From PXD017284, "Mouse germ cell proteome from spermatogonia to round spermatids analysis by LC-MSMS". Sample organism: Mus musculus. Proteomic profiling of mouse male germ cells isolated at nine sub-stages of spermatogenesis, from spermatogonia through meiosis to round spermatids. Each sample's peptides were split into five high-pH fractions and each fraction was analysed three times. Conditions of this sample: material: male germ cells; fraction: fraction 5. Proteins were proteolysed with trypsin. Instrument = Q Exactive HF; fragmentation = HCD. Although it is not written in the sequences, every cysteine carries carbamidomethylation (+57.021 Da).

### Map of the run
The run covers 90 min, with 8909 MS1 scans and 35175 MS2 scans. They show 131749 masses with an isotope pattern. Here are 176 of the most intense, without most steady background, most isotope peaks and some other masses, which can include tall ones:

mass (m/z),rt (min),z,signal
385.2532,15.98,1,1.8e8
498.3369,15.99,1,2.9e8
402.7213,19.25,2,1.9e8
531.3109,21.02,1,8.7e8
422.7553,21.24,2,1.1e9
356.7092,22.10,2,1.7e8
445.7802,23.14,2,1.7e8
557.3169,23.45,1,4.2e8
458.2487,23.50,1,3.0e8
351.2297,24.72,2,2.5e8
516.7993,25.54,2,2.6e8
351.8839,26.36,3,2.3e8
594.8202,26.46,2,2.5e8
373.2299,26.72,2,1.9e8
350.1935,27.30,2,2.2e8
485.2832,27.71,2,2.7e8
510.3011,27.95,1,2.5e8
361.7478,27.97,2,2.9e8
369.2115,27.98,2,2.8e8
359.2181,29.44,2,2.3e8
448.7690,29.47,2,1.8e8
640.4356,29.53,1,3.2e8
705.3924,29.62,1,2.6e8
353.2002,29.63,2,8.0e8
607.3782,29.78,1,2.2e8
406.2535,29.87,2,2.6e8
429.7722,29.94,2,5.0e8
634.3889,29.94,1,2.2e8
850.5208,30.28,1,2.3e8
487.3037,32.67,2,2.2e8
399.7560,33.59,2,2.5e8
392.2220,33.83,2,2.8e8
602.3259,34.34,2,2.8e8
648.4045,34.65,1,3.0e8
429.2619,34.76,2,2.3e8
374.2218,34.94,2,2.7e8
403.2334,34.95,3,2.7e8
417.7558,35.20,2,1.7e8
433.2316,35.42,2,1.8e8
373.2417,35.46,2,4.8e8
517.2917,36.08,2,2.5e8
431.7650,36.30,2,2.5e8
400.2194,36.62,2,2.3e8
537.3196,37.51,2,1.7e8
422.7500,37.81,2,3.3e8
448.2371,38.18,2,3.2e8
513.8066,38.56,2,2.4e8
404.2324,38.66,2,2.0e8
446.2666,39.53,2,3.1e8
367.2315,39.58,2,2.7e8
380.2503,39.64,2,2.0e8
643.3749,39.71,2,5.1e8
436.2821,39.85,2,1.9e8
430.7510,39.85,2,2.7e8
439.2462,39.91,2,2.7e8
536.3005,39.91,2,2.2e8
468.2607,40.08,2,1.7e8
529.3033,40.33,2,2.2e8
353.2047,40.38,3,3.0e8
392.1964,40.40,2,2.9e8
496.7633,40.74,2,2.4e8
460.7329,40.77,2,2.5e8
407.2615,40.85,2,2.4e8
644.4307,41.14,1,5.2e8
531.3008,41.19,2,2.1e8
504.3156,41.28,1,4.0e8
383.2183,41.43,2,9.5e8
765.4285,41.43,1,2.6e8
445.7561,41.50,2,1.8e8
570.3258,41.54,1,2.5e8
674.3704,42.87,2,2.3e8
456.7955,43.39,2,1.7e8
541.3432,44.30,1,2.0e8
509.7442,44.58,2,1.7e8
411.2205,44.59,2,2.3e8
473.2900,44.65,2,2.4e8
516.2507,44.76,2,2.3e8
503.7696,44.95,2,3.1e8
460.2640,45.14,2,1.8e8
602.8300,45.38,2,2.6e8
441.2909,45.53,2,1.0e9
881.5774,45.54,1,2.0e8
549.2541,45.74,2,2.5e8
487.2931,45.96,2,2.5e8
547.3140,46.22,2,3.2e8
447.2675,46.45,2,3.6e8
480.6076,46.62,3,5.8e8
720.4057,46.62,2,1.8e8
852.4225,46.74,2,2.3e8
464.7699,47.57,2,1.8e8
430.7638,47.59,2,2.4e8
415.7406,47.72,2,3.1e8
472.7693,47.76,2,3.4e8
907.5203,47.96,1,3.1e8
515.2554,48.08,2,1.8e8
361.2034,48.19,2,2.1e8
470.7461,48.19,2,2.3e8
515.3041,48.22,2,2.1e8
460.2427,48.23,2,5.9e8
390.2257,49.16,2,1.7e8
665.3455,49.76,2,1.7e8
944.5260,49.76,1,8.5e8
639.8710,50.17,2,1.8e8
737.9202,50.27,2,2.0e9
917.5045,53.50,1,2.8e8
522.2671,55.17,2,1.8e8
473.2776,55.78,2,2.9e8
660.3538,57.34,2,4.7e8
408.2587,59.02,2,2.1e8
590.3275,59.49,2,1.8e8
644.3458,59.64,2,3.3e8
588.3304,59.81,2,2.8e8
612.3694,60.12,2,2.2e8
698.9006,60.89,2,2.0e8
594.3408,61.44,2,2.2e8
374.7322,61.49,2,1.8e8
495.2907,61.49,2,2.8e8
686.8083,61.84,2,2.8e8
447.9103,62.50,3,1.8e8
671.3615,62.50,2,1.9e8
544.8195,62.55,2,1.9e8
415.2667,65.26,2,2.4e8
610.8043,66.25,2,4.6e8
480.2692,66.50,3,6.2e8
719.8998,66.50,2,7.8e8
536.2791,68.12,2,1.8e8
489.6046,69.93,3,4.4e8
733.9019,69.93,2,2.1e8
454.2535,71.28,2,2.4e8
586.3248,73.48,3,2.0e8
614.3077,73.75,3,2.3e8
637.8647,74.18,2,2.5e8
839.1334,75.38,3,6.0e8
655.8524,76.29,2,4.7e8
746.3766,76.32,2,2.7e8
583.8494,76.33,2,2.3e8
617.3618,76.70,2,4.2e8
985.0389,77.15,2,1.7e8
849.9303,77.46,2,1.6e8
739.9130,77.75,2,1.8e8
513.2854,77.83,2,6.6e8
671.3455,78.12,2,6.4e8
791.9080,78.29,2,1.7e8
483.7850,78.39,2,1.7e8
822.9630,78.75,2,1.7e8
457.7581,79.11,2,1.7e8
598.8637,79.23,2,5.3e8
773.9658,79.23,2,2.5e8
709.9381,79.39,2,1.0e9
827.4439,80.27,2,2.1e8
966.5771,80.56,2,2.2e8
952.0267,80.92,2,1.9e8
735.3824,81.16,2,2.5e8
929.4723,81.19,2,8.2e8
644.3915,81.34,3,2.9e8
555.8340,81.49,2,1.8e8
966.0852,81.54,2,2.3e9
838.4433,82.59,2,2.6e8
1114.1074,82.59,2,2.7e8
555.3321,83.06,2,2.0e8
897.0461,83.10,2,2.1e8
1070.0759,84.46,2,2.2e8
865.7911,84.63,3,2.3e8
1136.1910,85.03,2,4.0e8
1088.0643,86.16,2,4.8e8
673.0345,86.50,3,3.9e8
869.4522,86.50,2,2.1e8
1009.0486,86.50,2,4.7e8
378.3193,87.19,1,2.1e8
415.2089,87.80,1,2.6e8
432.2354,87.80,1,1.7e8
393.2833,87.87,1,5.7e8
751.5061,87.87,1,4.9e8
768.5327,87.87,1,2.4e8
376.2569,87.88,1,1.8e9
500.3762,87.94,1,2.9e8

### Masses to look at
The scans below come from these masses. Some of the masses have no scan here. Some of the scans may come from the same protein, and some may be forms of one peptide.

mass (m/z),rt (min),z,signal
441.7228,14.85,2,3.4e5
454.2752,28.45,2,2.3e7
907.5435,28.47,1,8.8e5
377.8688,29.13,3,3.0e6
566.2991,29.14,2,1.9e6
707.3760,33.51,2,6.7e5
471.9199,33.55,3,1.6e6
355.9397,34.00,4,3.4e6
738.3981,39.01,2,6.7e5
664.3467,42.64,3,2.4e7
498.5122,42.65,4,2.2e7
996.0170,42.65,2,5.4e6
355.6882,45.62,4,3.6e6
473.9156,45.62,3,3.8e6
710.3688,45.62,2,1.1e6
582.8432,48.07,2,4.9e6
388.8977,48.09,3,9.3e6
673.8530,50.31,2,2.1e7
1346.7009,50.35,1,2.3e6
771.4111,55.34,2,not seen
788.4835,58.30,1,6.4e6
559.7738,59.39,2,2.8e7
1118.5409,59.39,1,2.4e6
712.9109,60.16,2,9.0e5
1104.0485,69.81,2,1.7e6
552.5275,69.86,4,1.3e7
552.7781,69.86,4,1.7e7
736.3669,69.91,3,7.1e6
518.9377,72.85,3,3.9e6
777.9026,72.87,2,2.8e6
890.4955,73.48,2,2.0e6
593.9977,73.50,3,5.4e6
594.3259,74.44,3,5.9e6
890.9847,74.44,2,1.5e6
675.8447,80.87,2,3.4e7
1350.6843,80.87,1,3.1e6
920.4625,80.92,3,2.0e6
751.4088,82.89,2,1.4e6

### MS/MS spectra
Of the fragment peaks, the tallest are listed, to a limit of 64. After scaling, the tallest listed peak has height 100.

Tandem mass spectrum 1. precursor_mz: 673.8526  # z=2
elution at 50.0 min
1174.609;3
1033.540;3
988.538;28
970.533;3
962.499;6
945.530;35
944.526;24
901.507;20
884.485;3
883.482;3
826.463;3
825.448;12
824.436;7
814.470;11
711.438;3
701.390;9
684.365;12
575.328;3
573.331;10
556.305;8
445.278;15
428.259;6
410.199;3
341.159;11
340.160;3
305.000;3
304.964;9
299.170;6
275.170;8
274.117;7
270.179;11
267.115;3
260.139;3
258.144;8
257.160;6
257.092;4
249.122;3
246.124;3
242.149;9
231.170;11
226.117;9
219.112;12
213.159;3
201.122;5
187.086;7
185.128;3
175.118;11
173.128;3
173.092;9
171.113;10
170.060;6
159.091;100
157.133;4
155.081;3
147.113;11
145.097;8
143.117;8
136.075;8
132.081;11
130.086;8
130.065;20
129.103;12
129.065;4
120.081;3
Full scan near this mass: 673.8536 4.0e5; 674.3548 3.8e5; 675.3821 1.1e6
Possible peptides:
#1 ATWSSLQQGLQK (firm, 99%)
Ions assigned: 147.113: y1, 275.170: y2, 445.278: y4, 573.331: y5, 701.390: y6, 814.470: y7, 901.507: y8, 988.538: y9, 1174.609: y10, 173.092: b2, 129.103: y1-18, 130.086: y1-17, 257.160: y2-18, 258.144: y2-17, 556.305: y5-17, 684.365: y6-17, 884.485: y8-17, 970.533: y9-18, 155.081: b2-18, 341.159: b3-18, 145.097: a2, 143.117: internal-GL-28, 171.113: internal-GL, 173.128: internal-SL-28, 201.122: internal-SL, 242.149: internal-LQ, 246.124: internal-WS-28, 274.117: internal-WS, 299.170: internal-QGL, 159.091: immonium W

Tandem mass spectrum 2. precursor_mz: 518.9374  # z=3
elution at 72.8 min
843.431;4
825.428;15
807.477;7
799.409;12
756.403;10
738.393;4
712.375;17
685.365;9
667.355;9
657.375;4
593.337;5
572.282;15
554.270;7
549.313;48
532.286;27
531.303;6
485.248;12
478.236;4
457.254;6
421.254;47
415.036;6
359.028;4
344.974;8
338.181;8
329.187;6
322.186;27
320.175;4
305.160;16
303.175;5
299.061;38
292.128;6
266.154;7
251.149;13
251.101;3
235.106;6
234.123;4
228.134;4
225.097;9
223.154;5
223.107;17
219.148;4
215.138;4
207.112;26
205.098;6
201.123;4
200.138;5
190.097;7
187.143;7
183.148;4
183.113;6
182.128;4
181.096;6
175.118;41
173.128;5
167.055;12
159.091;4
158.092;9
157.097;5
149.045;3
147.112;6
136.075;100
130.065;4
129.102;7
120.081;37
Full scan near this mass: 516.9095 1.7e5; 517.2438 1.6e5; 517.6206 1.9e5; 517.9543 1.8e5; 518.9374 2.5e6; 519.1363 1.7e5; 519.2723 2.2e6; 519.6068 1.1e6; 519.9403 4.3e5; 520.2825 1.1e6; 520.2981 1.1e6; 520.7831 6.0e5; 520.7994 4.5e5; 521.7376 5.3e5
Possible peptides:
#1 SFLHSLASYQVFR (firm, 99%)
Ions assigned: 175.118: y1, 322.186: y2, 421.254: y3, 549.313: y4, 712.375: y5, 799.409: y6, 235.106: b2, 485.248: b4, 572.282: b5, 685.365: b6, 756.403: b7, 843.431: b8, 158.092: y1-17, 305.160: y2-17, 531.303: y4-18, 532.286: y4-17, 234.123: b4-18^2, 554.270: b5-18, 667.355: b6-18, 738.393: b7-18, 825.428: b8-18, 207.112: a2, 457.254: a4, 173.128: internal-SL-28, 183.113: internal-SL-18, 200.138: internal-QV-28, 201.123: internal-SL, 223.107: internal-SY-28, 223.154: internal-LH-28, 225.097: internal-HS, 228.134: internal-QV, 251.101: internal-SY, 251.149: internal-LH, 292.128: internal-YQ, 338.181: internal-LHS, 120.081: immonium F, 136.075: immonium Y

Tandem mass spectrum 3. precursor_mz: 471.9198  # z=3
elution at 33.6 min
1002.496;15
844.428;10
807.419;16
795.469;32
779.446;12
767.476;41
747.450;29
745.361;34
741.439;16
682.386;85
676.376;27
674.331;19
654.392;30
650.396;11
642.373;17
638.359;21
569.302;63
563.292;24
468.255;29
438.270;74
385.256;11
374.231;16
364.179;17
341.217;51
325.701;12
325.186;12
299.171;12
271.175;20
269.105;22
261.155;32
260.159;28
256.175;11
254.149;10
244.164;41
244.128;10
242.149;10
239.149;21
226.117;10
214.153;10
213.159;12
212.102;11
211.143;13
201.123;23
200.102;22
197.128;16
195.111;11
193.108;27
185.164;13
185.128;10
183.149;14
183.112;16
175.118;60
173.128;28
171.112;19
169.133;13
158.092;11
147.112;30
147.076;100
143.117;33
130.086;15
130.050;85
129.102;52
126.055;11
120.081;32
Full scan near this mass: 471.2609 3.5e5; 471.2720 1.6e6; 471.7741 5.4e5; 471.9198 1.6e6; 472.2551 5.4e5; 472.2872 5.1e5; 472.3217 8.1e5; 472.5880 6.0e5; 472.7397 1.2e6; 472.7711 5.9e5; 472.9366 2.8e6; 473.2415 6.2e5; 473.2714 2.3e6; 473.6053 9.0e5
Possible peptides:
#1 VAQLSAVAGTHMTK (good, 90%)
Ions assigned: 147.112: y1, 674.331: y6, 745.361: y7, 844.428: y8, 1002.496: y10, 171.112: b2, 299.171: b3, 129.102: y1-18, 130.086: y1-17, 364.179: y7-18^2, 779.446: b9-18, 143.117: a2, 271.175: a3

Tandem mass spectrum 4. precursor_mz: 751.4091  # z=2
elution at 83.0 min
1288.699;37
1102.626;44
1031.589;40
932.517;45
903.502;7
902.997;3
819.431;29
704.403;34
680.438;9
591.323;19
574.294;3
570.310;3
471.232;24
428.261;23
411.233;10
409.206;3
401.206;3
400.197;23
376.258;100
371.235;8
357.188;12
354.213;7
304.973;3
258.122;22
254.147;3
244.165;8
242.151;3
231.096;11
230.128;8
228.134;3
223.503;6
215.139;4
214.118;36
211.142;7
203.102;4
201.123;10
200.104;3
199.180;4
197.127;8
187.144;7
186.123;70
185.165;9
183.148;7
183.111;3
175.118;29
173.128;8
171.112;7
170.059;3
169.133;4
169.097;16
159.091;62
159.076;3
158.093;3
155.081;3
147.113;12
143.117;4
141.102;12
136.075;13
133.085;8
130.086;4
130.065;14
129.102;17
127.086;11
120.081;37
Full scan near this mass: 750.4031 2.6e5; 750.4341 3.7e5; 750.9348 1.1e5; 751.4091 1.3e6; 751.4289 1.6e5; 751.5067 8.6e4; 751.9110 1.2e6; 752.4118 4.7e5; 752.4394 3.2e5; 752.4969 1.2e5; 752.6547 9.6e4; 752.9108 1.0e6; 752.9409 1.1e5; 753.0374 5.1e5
Possible peptides:
#1 NVWAVLDLYGPVR (firm, 99%)
Ions assigned: 175.118: y1, 371.235: y3, 428.261: y4, 591.323: y5, 704.403: y6, 819.431: y7, 932.517: y8, 1031.589: y9, 1102.626: y10, 1288.699: y11, 214.118: b2, 400.197: b3, 471.232: b4, 570.310: b5, 158.093: y1-17, 354.213: y3-17, 411.233: y4-17, 574.294: y5-17, 186.123: a2, 127.086: internal-GP-28, 143.117: internal-AV-28, 155.081: internal-GP, 169.133: internal-PV-28, 171.112: internal-AV, 197.127: internal-PV, 230.128: internal-WA-28, 254.147: internal-GPV, 258.122: internal-WA, 136.075: immonium Y, 159.091: immonium W

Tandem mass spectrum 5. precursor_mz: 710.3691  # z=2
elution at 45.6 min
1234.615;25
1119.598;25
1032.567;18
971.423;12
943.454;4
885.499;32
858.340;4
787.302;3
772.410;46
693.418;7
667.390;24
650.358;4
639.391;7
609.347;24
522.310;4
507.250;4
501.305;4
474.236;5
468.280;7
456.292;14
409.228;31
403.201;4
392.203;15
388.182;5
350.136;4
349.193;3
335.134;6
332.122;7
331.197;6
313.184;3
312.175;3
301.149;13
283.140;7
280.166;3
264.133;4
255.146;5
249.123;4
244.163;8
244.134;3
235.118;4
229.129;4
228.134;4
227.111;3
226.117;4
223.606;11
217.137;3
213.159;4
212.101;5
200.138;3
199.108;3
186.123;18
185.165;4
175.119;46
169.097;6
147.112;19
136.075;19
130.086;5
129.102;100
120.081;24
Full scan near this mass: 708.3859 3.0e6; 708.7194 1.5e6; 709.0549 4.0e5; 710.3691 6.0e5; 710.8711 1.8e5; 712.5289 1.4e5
Possible peptides:
#1 GKDSFLYSLPHR (firm, 99%)
Ions assigned: 175.119: y1, 312.175: y2, 409.228: y3, 522.310: y4, 609.347: y5, 772.410: y6, 885.499: y7, 1032.567: y8, 1119.598: y9, 1234.615: y10, 186.123: b2, 301.149: b3, 388.182: b4, 392.203: y3-17, 169.097: b2-17, 283.140: b3-18, 235.118: internal-PH, 332.122: internal-DSF-18, 350.136: internal-DSF, 120.081: immonium F, 136.075: immonium Y

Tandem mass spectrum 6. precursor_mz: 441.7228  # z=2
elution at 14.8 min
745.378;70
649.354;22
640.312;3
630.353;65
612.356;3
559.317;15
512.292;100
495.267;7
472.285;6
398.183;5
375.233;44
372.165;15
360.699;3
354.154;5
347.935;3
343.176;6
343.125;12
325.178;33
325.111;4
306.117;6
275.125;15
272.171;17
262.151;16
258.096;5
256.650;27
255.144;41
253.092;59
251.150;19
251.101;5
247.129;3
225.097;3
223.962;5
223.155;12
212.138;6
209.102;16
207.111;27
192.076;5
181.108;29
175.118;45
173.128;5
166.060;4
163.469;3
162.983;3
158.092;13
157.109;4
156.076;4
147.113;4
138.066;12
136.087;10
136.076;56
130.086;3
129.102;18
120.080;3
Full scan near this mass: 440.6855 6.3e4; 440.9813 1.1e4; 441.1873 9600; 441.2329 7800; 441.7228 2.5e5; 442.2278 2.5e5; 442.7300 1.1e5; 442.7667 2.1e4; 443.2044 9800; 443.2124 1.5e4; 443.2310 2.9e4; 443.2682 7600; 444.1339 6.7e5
Possible peptides:
#1 HDASSIPR (firm, 99%)
Ions assigned: 175.118: y1, 272.171: y2, 472.285: y4, 559.317: y5, 630.353: y6, 745.378: y7, 253.092: b2, 157.109: y1-18, 158.092: y1-17, 255.144: y2-17, 306.117: b3-18, 225.097: a2

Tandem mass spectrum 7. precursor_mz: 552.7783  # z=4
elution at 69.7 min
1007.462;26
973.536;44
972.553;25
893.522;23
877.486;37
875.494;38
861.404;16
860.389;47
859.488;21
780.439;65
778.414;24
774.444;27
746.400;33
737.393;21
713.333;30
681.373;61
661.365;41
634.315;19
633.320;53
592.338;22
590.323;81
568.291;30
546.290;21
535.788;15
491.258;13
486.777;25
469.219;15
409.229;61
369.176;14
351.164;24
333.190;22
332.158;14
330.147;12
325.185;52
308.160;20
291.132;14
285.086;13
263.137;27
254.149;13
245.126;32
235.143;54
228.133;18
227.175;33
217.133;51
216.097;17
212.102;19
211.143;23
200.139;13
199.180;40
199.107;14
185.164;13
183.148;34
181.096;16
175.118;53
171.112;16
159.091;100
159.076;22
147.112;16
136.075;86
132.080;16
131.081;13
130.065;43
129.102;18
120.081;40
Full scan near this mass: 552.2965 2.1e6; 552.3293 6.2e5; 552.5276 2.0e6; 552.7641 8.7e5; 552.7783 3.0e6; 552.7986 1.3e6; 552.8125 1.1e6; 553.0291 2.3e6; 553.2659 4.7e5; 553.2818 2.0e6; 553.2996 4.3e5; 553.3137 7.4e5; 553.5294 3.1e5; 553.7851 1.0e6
Possible peptides:
#1 VYSASQWDSPLNLISHPHR isolated at M+1 (firm, 99%)
Ions assigned: 175.118: y1, 409.229: y3, 546.290: y4, 633.320: y5, 746.400: y6, 859.488: y7, 973.536: y8, 325.185: y8^3, 592.338: y10^2, 263.137: b2, 308.160: y5-18^2, 245.126: b2-18, 332.158: b3-18, 235.143: a2, 136.075: immonium Y, 159.091: immonium W

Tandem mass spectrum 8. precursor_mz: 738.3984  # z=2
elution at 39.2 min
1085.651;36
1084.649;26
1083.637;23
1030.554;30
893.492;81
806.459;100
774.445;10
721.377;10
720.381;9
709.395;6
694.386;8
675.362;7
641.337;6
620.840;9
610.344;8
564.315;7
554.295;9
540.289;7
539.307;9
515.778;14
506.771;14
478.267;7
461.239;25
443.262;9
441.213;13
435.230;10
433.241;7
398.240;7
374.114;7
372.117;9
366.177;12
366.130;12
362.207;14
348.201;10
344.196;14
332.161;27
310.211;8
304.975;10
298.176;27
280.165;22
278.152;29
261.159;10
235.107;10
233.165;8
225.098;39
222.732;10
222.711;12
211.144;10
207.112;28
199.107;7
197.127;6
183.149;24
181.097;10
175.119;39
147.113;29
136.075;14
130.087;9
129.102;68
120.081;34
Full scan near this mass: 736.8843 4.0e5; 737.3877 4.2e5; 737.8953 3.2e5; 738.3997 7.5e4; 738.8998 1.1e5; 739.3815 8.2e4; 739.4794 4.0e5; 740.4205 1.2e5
Possible peptides:
#1 SFPLHSPVAGVAHR isolated at M+1 (firm, 99%)
Ions assigned: 175.119: y1, 539.307: y5, 610.344: y6, 806.459: y8, 893.492: y9, 1030.554: y10, 515.778: y10^2, 620.840: y12^2, 694.386: y13^2, 235.107: b2, 332.161: b3, 506.771: y10-18^2, 207.112: a2, 348.201: internal-PLH, 120.081: immonium F

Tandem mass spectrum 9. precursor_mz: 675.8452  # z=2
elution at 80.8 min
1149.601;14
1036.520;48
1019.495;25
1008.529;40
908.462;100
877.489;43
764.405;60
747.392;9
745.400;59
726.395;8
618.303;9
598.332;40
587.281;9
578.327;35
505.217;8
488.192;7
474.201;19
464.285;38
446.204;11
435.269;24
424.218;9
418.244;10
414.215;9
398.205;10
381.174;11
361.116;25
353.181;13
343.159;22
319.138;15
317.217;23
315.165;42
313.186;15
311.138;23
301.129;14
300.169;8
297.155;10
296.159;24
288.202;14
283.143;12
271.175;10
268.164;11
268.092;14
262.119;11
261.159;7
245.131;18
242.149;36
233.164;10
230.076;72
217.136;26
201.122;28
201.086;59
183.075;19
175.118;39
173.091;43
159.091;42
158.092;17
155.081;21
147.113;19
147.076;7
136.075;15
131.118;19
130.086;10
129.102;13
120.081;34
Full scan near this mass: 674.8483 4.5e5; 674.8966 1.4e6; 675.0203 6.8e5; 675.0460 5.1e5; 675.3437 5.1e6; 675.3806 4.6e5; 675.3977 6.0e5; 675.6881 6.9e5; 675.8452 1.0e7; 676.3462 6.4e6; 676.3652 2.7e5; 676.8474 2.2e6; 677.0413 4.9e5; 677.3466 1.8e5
Possible peptides:
#1 GGDIMIWNFGIK (firm, 99%)
Ions assigned: 147.113: y1, 317.217: y3, 464.285: y4, 578.327: y5, 764.405: y6, 877.489: y7, 1008.529: y8, 230.076: b3, 343.159: b4, 474.201: b5, 587.281: b6, 129.102: y1-18, 130.086: y1-17, 315.165: a4, 446.204: a5, 319.138: internal-NFG, 414.215: internal-IWN, 505.217: internal-WNFG, 120.081: immonium F, 159.091: immonium W
Probable co-eluting peptide: EALQYFYFLR/2 at m/z 675.35, with 175.118: y1, 201.086: b2, 288.202: y2, 435.269: y3, 598.332: y4, 745.400: y5, 908.462: y6, 1036.520: y7, 1149.601: y8

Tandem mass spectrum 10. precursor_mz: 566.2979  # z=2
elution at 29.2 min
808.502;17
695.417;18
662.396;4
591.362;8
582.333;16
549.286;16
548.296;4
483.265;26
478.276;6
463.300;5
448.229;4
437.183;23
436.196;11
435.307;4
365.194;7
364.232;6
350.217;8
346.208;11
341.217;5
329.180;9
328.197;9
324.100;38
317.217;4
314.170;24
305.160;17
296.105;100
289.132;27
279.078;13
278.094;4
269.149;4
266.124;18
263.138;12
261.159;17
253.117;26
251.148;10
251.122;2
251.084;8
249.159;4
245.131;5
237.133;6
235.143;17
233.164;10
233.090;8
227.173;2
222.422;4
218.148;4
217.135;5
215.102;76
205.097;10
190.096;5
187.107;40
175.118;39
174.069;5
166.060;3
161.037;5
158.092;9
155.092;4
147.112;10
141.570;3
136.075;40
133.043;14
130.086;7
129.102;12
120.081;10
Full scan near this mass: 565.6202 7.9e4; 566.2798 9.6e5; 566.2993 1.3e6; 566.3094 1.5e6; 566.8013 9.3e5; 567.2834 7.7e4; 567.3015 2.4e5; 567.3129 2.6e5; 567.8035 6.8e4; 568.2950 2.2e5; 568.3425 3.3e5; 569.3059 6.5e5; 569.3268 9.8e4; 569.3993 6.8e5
Possible peptides:
#1 CYLLVHQAK (firm, 99%)
Ions assigned: 147.112: y1, 218.148: y2, 346.208: y3, 483.265: y4, 582.333: y5, 695.417: y6, 808.502: y7, 324.100: b2, 437.183: b3, 129.102: y1-18, 130.086: y1-17, 328.197: y3-18, 329.180: y3-17, 133.043: a1, 296.105: a2, 350.217: internal-LVH, 365.194: internal-VHQ, 463.300: internal-LLVH, 478.276: internal-LVHQ, 136.075: immonium Y

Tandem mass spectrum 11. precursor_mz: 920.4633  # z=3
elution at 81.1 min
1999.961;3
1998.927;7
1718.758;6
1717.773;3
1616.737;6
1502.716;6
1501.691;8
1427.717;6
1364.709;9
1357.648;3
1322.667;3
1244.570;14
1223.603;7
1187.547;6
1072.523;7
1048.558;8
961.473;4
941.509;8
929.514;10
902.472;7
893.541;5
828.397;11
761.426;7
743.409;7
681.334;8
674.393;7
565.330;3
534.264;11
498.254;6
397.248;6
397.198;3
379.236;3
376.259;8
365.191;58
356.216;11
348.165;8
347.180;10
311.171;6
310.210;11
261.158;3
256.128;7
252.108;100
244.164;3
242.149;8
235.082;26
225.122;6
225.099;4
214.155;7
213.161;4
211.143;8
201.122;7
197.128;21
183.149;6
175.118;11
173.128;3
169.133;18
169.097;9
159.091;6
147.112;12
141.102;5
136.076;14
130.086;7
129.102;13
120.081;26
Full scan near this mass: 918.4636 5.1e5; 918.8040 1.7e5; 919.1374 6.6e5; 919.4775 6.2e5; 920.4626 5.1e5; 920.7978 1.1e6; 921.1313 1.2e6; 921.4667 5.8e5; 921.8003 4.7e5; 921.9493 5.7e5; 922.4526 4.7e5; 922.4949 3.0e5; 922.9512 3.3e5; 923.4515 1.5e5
Possible peptides:
#1 NHIPVLSPALTDGSLGDMIFFHSYK (firm, 99%)
Ions assigned: 147.112: y1, 534.264: y4, 681.334: y5, 828.397: y6, 1072.523: y8, 1187.547: y9, 1244.570: y10, 1357.648: y11, 1501.691: y13, 1616.737: y14, 1717.773: y15, 252.108: b2, 365.191: b3, 674.393: b6, 761.426: b7, 929.514: b9, 129.102: y1-18, 130.086: y1-17, 235.082: b2-17, 347.180: b3-18, 348.165: b3-17, 743.409: b7-18, 141.102: internal-PA-28, 169.097: internal-PA, 169.133: internal-PV-28, 173.128: internal-LS-28, 183.149: internal-IP-28, 197.128: internal-PV, 201.122: internal-LS, 211.143: internal-IP, 213.161: internal-VL, 256.128: internal-SPA, 261.158: internal-IF, 310.210: internal-IPV, 498.254: internal-PALTD, 565.330: internal-PVLSPA, 120.081: immonium F, 136.076: immonium Y

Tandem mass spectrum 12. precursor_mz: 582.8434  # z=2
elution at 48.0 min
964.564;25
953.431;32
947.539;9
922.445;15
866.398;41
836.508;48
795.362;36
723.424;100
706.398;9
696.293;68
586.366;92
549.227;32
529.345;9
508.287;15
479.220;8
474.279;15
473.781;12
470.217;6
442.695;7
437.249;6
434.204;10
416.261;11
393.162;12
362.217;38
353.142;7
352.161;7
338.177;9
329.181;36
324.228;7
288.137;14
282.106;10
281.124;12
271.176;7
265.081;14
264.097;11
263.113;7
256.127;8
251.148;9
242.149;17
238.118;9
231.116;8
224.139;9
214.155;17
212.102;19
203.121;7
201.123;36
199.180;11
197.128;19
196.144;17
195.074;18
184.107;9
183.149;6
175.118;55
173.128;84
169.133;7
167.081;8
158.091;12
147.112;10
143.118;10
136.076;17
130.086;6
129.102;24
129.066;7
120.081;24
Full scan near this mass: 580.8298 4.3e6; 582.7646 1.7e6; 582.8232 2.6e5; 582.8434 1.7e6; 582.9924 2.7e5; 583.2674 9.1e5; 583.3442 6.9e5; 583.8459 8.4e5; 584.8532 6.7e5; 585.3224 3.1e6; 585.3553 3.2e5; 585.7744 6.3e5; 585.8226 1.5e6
Possible peptides:
#1 SLQLHGLQLR (firm, 99%)
Ions assigned: 175.118: y1, 416.261: y3, 529.345: y4, 586.366: y5, 723.424: y6, 362.217: y6^2, 836.508: y7, 964.564: y8, 201.123: b2, 329.181: b3, 158.091: y1-17, 271.176: y2-17, 706.398: y6-17, 947.539: y8-17, 474.279: y8-17^2, 173.128: a2, 214.155: internal-LQ-28, 242.149: internal-LQ, 251.148: internal-LH

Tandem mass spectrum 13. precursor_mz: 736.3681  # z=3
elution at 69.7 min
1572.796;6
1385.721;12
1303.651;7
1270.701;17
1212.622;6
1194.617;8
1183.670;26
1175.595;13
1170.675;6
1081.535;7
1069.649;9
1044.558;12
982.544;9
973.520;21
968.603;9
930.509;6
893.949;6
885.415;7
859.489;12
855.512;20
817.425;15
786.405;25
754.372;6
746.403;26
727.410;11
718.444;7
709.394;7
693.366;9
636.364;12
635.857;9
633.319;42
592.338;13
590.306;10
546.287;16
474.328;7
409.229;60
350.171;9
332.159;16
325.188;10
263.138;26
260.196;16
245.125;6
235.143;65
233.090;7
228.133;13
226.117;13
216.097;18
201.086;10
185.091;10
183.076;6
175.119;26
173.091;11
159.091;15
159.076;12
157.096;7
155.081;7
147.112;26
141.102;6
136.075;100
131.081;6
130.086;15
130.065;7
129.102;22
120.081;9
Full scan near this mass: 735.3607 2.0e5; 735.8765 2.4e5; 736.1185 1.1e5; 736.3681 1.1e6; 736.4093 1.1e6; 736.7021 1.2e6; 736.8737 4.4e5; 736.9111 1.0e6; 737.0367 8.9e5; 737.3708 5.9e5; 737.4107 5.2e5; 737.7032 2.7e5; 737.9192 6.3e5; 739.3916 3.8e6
Possible peptides:
#1 VYSASQWDSPLNLISHPHR (firm, 99%)
Ions assigned: 175.119: y1, 409.229: y3, 546.287: y4, 633.319: y5, 746.403: y6, 859.489: y7, 973.520: y8, 1183.670: y10, 592.338: y10^2, 1270.701: y11, 635.857: y11^2, 1385.721: y12, 693.366: y12^2, 786.405: y13^2, 893.949: y15^2, 263.138: b2, 350.171: b3, 245.125: b2-18, 332.159: b3-18, 235.143: a2, 131.081: internal-SA-28, 157.096: internal-SP-28, 159.076: internal-SA, 185.091: internal-SP, 216.097: internal-SQ, 228.133: internal-LN, 325.188: internal-PLN, 136.075: immonium Y, 159.091: immonium W, 636.364: y11^2 13C
Probable co-eluting peptide: EATTTLHMLTLLK/2 at m/z 736.41, with 147.112: y1, 201.086: b2, 260.196: y2, 474.328: y4, 754.372: b7, 855.512: y7, 885.415: b8, 1212.622: b11

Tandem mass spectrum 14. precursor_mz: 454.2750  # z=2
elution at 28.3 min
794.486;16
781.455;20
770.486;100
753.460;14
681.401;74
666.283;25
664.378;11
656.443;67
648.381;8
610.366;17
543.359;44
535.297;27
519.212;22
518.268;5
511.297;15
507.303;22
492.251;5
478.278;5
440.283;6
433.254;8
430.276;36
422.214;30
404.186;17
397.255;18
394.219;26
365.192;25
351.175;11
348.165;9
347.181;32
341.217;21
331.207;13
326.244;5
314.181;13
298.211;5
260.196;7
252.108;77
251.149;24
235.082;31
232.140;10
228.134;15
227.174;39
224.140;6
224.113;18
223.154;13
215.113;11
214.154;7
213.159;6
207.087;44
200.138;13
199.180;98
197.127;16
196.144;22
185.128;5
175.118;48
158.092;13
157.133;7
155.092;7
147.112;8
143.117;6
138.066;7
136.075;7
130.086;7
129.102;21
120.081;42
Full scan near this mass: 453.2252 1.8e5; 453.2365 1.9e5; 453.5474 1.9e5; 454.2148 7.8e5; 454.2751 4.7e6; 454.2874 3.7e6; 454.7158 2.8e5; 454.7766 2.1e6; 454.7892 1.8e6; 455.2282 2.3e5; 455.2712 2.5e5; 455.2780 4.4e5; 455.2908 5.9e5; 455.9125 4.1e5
Possible peptides:
#1 HNLIVVGR (firm, 99%)
Ions assigned: 175.118: y1, 232.140: y2, 331.207: y3, 430.276: y4, 543.359: y5, 656.443: y6, 770.486: y7, 252.108: b2, 365.192: b3, 478.278: b4, 158.092: y1-17, 215.113: y2-17, 314.181: y3-17, 753.460: y7-17, 235.082: b2-17, 347.181: b3-18, 348.165: b3-17, 224.113: a2, 200.138: internal-NL-28, 213.159: internal-IV, 228.134: internal-NL, 326.244: internal-LIV, 341.217: internal-NLI, 440.283: internal-NLIV
Probable co-eluting peptide: LLAVNHLK/2 at m/z 454.29, with 147.112: y1, 227.174: b2, 260.196: y2, 298.211: b3, 397.255: y3, 511.297: y4, 610.366: y5, 648.381: b6, 681.401: y6, 794.486: y7

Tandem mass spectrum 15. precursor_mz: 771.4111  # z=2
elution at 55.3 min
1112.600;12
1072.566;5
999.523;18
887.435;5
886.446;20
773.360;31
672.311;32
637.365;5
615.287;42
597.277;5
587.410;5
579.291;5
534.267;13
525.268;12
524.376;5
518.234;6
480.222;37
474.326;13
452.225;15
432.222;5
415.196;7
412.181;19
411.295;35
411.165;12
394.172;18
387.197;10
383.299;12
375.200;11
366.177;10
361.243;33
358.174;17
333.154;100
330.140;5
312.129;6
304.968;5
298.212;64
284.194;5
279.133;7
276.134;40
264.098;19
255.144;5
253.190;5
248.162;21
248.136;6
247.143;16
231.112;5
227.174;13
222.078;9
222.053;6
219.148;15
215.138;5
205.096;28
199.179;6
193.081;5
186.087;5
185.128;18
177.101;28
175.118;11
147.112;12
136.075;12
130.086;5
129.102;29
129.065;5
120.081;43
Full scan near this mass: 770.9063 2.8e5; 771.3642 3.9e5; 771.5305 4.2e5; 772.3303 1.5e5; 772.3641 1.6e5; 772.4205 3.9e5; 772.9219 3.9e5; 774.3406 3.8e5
Possible peptides:
#1 QGGSVLLITGPPGCGK isolated at M+1 (firm, 99%)
Ions assigned: 147.112: y1, 518.234: y5, 615.287: y6, 672.311: y7, 773.360: y8, 886.446: y9, 999.523: y10, 1112.600: y11, 186.087: b2, 330.140: b4, 129.102: y1-18, 130.086: y1-17, 312.129: b4-18, 412.181: b5-17, 525.268: b6-17, 637.365: b7-18

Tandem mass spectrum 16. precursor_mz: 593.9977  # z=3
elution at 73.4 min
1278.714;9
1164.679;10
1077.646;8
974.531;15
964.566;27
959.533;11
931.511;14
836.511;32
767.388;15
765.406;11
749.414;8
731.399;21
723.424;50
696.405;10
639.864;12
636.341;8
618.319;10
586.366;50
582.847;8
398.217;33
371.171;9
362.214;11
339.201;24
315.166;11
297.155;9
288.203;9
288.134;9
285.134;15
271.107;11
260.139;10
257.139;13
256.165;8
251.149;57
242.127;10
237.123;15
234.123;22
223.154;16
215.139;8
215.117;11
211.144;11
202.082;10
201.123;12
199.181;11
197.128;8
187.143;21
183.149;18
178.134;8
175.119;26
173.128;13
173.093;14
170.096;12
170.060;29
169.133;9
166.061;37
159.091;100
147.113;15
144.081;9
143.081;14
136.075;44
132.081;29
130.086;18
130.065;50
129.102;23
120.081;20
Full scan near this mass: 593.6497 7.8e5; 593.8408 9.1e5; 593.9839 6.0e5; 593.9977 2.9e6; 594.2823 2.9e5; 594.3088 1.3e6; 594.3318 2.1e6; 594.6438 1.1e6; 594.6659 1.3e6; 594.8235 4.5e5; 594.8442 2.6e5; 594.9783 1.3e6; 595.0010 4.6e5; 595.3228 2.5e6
Compared with scan 12, the neutral mass is about 615.30 Da heavier. The peaks in common include that scan's y1, y5, y6, y6^2, y7 and y8.
Possible peptides:
#1 WTTLNSLQLHGLQLR (firm, 99%)
Ions assigned: 175.119: y1, 288.203: y2, 586.366: y5, 723.424: y6, 362.214: y6^2, 836.511: y7, 964.566: y8, 1077.646: y9, 1164.679: y10, 582.847: y10^2, 1278.714: y11, 639.864: y11^2, 696.405: y12^2, 288.134: b2, 371.171: b3-18, 260.139: a2, 297.155: internal-LNS-18, 315.166: internal-LNS, 159.091: immonium W

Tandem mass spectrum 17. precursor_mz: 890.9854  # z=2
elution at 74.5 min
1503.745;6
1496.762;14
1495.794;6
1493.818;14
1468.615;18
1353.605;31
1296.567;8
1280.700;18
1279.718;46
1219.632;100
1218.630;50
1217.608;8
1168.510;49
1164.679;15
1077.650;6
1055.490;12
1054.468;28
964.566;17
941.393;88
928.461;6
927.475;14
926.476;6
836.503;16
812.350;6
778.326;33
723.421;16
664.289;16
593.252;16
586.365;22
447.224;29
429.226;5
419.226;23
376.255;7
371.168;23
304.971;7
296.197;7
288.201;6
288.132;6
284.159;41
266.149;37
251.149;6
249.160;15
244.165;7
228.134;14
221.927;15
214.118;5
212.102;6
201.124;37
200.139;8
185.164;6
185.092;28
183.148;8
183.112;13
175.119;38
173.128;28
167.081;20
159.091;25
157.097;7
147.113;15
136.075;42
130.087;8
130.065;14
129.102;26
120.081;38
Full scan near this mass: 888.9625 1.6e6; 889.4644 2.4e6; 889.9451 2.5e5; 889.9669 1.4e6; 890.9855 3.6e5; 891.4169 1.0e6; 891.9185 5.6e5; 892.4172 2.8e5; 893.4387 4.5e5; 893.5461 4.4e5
Compared with scan 16, the neutral mass is about 0.98 Da heavier. Recurring here: scan 16's y1, y2, y5, y6, y7, y8, y9 and y10. Shifted by that mass: scan 16's y11 to 1279.718.
Possible peptides:
#1 WTTLN(deam)SLQLHGLQLR (firm, 99%)
Ions assigned: 175.119: y1, 288.201: y2, 586.365: y5, 723.421: y6, 836.503: y7, 964.566: y8, 1077.650: y9, 1164.679: y10, 1279.718: y11, 1493.818: y13, 288.132: b2, 371.168: b3-18, 159.091: immonium W

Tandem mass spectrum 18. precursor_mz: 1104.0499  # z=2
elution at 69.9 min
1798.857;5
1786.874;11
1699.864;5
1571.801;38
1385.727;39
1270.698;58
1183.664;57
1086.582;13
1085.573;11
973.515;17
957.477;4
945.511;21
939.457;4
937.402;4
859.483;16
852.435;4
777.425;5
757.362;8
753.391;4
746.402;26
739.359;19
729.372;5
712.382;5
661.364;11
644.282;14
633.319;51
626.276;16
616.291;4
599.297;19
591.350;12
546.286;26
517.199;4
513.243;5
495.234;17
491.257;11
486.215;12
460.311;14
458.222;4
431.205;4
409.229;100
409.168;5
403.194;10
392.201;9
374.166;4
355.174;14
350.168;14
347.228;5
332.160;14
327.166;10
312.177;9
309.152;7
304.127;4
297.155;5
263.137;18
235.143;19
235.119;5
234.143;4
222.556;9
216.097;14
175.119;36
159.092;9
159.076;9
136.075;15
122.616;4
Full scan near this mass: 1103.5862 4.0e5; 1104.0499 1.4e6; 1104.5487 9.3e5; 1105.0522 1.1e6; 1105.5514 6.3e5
The same neutral mass as scan 13, at another charge and at about the same time. The peaks in common include that scan's y4, y5, y6, y7, y8, y10, y11 and y12.
Possible peptides:
#1 VYSASQWDSPLNLISHPHR (firm, 99%)
Ions assigned: 175.119: y1, 312.177: y2, 409.229: y3, 546.286: y4, 633.319: y5, 746.402: y6, 859.483: y7, 973.515: y8, 1183.664: y10, 1270.698: y11, 1385.727: y12, 1571.801: y13, 1699.864: y14, 1786.874: y15, 263.137: b2, 350.168: b3, 937.402: b8, 1798.857: b16, 392.201: y3-17, 616.291: y5-17, 729.372: y6-17, 332.160: b3-18, 403.194: b4-18, 939.457: b17-18^2, 235.143: a2, 159.076: internal-SA, 216.097: internal-SQ, 235.119: internal-HP, 374.166: internal-SASQ, 409.168: internal-YSAS, 517.199: internal-SQWD, 136.075: immonium Y, 159.092: immonium W

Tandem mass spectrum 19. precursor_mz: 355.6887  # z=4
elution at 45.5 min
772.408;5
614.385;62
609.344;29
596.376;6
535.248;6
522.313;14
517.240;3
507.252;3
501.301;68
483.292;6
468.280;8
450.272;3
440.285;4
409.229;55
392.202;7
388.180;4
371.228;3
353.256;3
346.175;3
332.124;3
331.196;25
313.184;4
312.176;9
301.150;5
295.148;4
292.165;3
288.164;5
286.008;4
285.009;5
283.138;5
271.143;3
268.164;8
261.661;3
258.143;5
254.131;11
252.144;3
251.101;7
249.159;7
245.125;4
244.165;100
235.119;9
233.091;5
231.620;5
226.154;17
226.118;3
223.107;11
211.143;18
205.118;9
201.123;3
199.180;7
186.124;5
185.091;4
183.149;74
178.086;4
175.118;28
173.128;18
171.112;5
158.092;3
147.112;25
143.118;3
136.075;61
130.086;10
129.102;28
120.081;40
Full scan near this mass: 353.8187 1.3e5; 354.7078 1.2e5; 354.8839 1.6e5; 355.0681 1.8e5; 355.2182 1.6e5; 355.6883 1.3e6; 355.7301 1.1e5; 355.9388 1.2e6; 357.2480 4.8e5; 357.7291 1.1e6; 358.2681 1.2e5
The same neutral mass as scan 5, in a different charge state and at about the same time. Shared peaks include that scan's b3, b4, y1, y2, y3, y4, y5 and y6.
Possible peptides:
#1 GKDSFLYSLPHR (firm, 99%)
Ions assigned: 175.118: y1, 312.176: y2, 409.229: y3, 205.118: y3^2, 522.313: y4, 261.661: y4^2, 609.344: y5, 772.408: y6, 258.143: y6^3, 186.124: b2, 301.150: b3, 388.180: b4, 535.248: b5, 158.092: y1-17, 295.148: y2-17, 392.202: y3-17, 283.138: b3-18, 517.240: b5-18, 507.252: a5, 120.081: immonium F, 136.075: immonium Y

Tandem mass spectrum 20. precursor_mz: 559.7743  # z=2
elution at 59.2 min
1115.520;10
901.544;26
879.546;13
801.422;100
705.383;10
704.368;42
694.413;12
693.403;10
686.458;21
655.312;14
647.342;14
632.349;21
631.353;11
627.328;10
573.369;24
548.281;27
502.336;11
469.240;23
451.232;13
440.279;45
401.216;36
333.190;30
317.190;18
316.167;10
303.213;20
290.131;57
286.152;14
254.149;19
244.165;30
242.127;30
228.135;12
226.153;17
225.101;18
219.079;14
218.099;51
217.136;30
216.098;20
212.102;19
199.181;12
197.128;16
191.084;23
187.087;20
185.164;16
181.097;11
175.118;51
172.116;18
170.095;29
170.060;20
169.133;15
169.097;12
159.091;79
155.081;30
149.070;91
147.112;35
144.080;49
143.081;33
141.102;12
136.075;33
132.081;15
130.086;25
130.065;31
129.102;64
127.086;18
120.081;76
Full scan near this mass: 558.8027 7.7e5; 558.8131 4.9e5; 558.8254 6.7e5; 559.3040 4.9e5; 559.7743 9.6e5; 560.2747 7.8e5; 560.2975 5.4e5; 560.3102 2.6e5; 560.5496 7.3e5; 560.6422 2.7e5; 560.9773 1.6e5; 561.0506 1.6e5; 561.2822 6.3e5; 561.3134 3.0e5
Possible peptides:
#1 WMPGVSQWK (firm, 99%)
Ions assigned: 147.112: y1, 333.190: y2, 548.281: y4, 647.342: y5, 704.368: y6, 801.422: y7, 401.216: y7^2, 129.102: y1-18, 130.086: y1-17, 316.167: y2-17, 290.131: a2, 254.149: internal-PGV, 469.240: internal-PGVSQ, 159.091: immonium W
Probable co-eluting peptide: SMSQLAILTR/2 at m/z 560.31, with 175.118: y1, 219.079: b2, 502.336: y4, 573.369: y5, 686.458: y6, 901.544: y8

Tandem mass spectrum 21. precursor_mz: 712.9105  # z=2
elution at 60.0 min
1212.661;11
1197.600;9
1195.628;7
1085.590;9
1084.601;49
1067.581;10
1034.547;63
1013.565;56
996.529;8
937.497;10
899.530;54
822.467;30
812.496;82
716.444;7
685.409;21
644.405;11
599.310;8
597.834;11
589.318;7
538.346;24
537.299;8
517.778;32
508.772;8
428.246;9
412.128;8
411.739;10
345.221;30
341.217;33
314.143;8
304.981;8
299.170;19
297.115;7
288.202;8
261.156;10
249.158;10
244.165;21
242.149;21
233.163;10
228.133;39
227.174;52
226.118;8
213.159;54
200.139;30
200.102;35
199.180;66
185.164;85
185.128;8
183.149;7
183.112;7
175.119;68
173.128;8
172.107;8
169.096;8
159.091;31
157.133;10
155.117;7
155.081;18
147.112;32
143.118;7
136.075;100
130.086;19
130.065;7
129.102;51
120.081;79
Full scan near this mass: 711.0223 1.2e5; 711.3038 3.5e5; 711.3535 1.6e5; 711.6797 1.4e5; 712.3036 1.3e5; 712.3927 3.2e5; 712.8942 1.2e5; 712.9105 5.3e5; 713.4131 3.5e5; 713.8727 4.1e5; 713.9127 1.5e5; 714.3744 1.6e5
Possible peptides:
#1 LVQANSPASLVGLR (firm, 99%)
Ions assigned: 175.119: y1, 288.202: y2, 345.221: y3, 644.405: y6, 812.496: y8, 899.530: y9, 1013.565: y10, 1084.601: y11, 1212.661: y12, 213.159: b2, 341.217: b3, 996.529: y10-17, 1067.581: y11-17, 1195.628: y12-17, 597.834: y12-18^2, 185.164: a2, 299.170: internal-VQA, 314.143: internal-QAN

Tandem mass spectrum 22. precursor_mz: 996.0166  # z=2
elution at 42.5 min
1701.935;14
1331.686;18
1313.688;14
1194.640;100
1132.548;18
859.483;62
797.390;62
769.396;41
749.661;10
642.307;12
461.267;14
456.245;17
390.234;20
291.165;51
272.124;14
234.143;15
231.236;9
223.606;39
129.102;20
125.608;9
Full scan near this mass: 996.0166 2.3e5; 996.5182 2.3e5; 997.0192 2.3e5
Possible peptides:
#1 TTSLAWHPTHPSTLAVGSK (good, 90%)
Ions assigned: 234.143: y2, 291.165: y3, 390.234: y4, 461.267: y5, 859.483: y9, 1194.640: y12, 1331.686: y13, 797.390: b7, 1132.548: b10, 129.102: y1-18, 1313.688: y13-18, 272.124: b3-18, 456.245: b5-18, 769.396: a7

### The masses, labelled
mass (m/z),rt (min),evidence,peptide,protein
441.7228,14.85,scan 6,HDASSIPR,Nsun2
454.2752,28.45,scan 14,HNLIVVGR,Ddb2
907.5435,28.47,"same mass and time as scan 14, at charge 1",HNLIVVGR,Ddb2
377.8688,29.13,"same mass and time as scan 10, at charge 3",CYLLVHQAK,Nsun2
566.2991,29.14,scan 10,CYLLVHQAK,Nsun2
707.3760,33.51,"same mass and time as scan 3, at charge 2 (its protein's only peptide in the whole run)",VAQLSAVAGTHMTK,Dcaf8l (rests on one peptide)
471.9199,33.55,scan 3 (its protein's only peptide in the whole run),VAQLSAVAGTHMTK,Dcaf8l (rests on one peptide)
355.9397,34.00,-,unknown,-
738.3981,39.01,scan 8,SFPLHSPVAGVAHR isolated at M+1,Neurl4
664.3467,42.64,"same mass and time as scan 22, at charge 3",TTSLAWHPTHPSTLAVGSK,Ddb2
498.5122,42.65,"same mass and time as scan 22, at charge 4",TTSLAWHPTHPSTLAVGSK,Ddb2
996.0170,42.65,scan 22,TTSLAWHPTHPSTLAVGSK,Ddb2
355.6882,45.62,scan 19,GKDSFLYSLPHR,Ddb2
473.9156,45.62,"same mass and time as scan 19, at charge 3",GKDSFLYSLPHR,Ddb2
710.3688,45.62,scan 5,GKDSFLYSLPHR,Ddb2
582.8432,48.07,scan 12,SLQLHGLQLR,Nsun2
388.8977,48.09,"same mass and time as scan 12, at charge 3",SLQLHGLQLR,Nsun2
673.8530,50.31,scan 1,ATWSSLQQGLQK,Ddb2
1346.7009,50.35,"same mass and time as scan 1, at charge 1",ATWSSLQQGLQK,Ddb2
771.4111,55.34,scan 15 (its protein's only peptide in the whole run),QGGSVLLITGPPGCGK isolated at M+1,Rad17 (rests on one peptide)
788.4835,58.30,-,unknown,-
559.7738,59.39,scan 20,WMPGVSQWK,Nsun2
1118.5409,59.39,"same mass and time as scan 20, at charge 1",WMPGVSQWK,Nsun2
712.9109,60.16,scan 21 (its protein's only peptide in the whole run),LVQANSPASLVGLR,Sdcbp (rests on one peptide)
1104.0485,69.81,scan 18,VYSASQWDSPLNLISHPHR,Ddb2
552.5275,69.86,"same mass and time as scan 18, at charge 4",VYSASQWDSPLNLISHPHR,Ddb2
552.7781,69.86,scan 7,VYSASQWDSPLNLISHPHR isolated at M+1,Ddb2
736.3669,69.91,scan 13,VYSASQWDSPLNLISHPHR,Ddb2
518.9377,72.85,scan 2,SFLHSLASYQVFR,Ddb2
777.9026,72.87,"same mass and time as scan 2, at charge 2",SFLHSLASYQVFR,Ddb2
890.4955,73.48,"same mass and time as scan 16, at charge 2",WTTLNSLQLHGLQLR,Nsun2
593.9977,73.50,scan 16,WTTLNSLQLHGLQLR,Nsun2
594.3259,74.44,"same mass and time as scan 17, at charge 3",WTTLN(deam)SLQLHGLQLR,Nsun2
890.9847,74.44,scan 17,WTTLN(deam)SLQLHGLQLR,Nsun2
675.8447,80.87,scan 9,GGDIMIWNFGIK,Ddb2
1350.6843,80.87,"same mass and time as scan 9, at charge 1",GGDIMIWNFGIK,Ddb2
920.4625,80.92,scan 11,NHIPVLSPALTDGSLGDMIFFHSYK,Dhps
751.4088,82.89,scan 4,NVWAVLDLYGPVR,Neurl4

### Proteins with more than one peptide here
- Scans 1, 2, 5, 7, 9, 13, 14, 18, 19 and 22: 7 peptides of DNA damage-binding protein 2 (Ddb2, Q99J79). These scans cover residues 81-105, 114-144, 277-288, 314-332 and 348-355 of its 432 residues.
- Scans 4 and 8: 2 peptides of Neuralized-like protein 4 (Neurl4, Q5NCX5). These scans cover residues 904-917 and 1068-1080 of its 1563 residues.
- Scans 6, 10, 12, 16, 17 and 20: 5 peptides of RNA cytosine C(5)-methyltransferase NSUN2 (Nsun2, Q1HFZ0). These scans cover residues 221-229, 241-248, 287-301 and 357-365 of its 757 residues.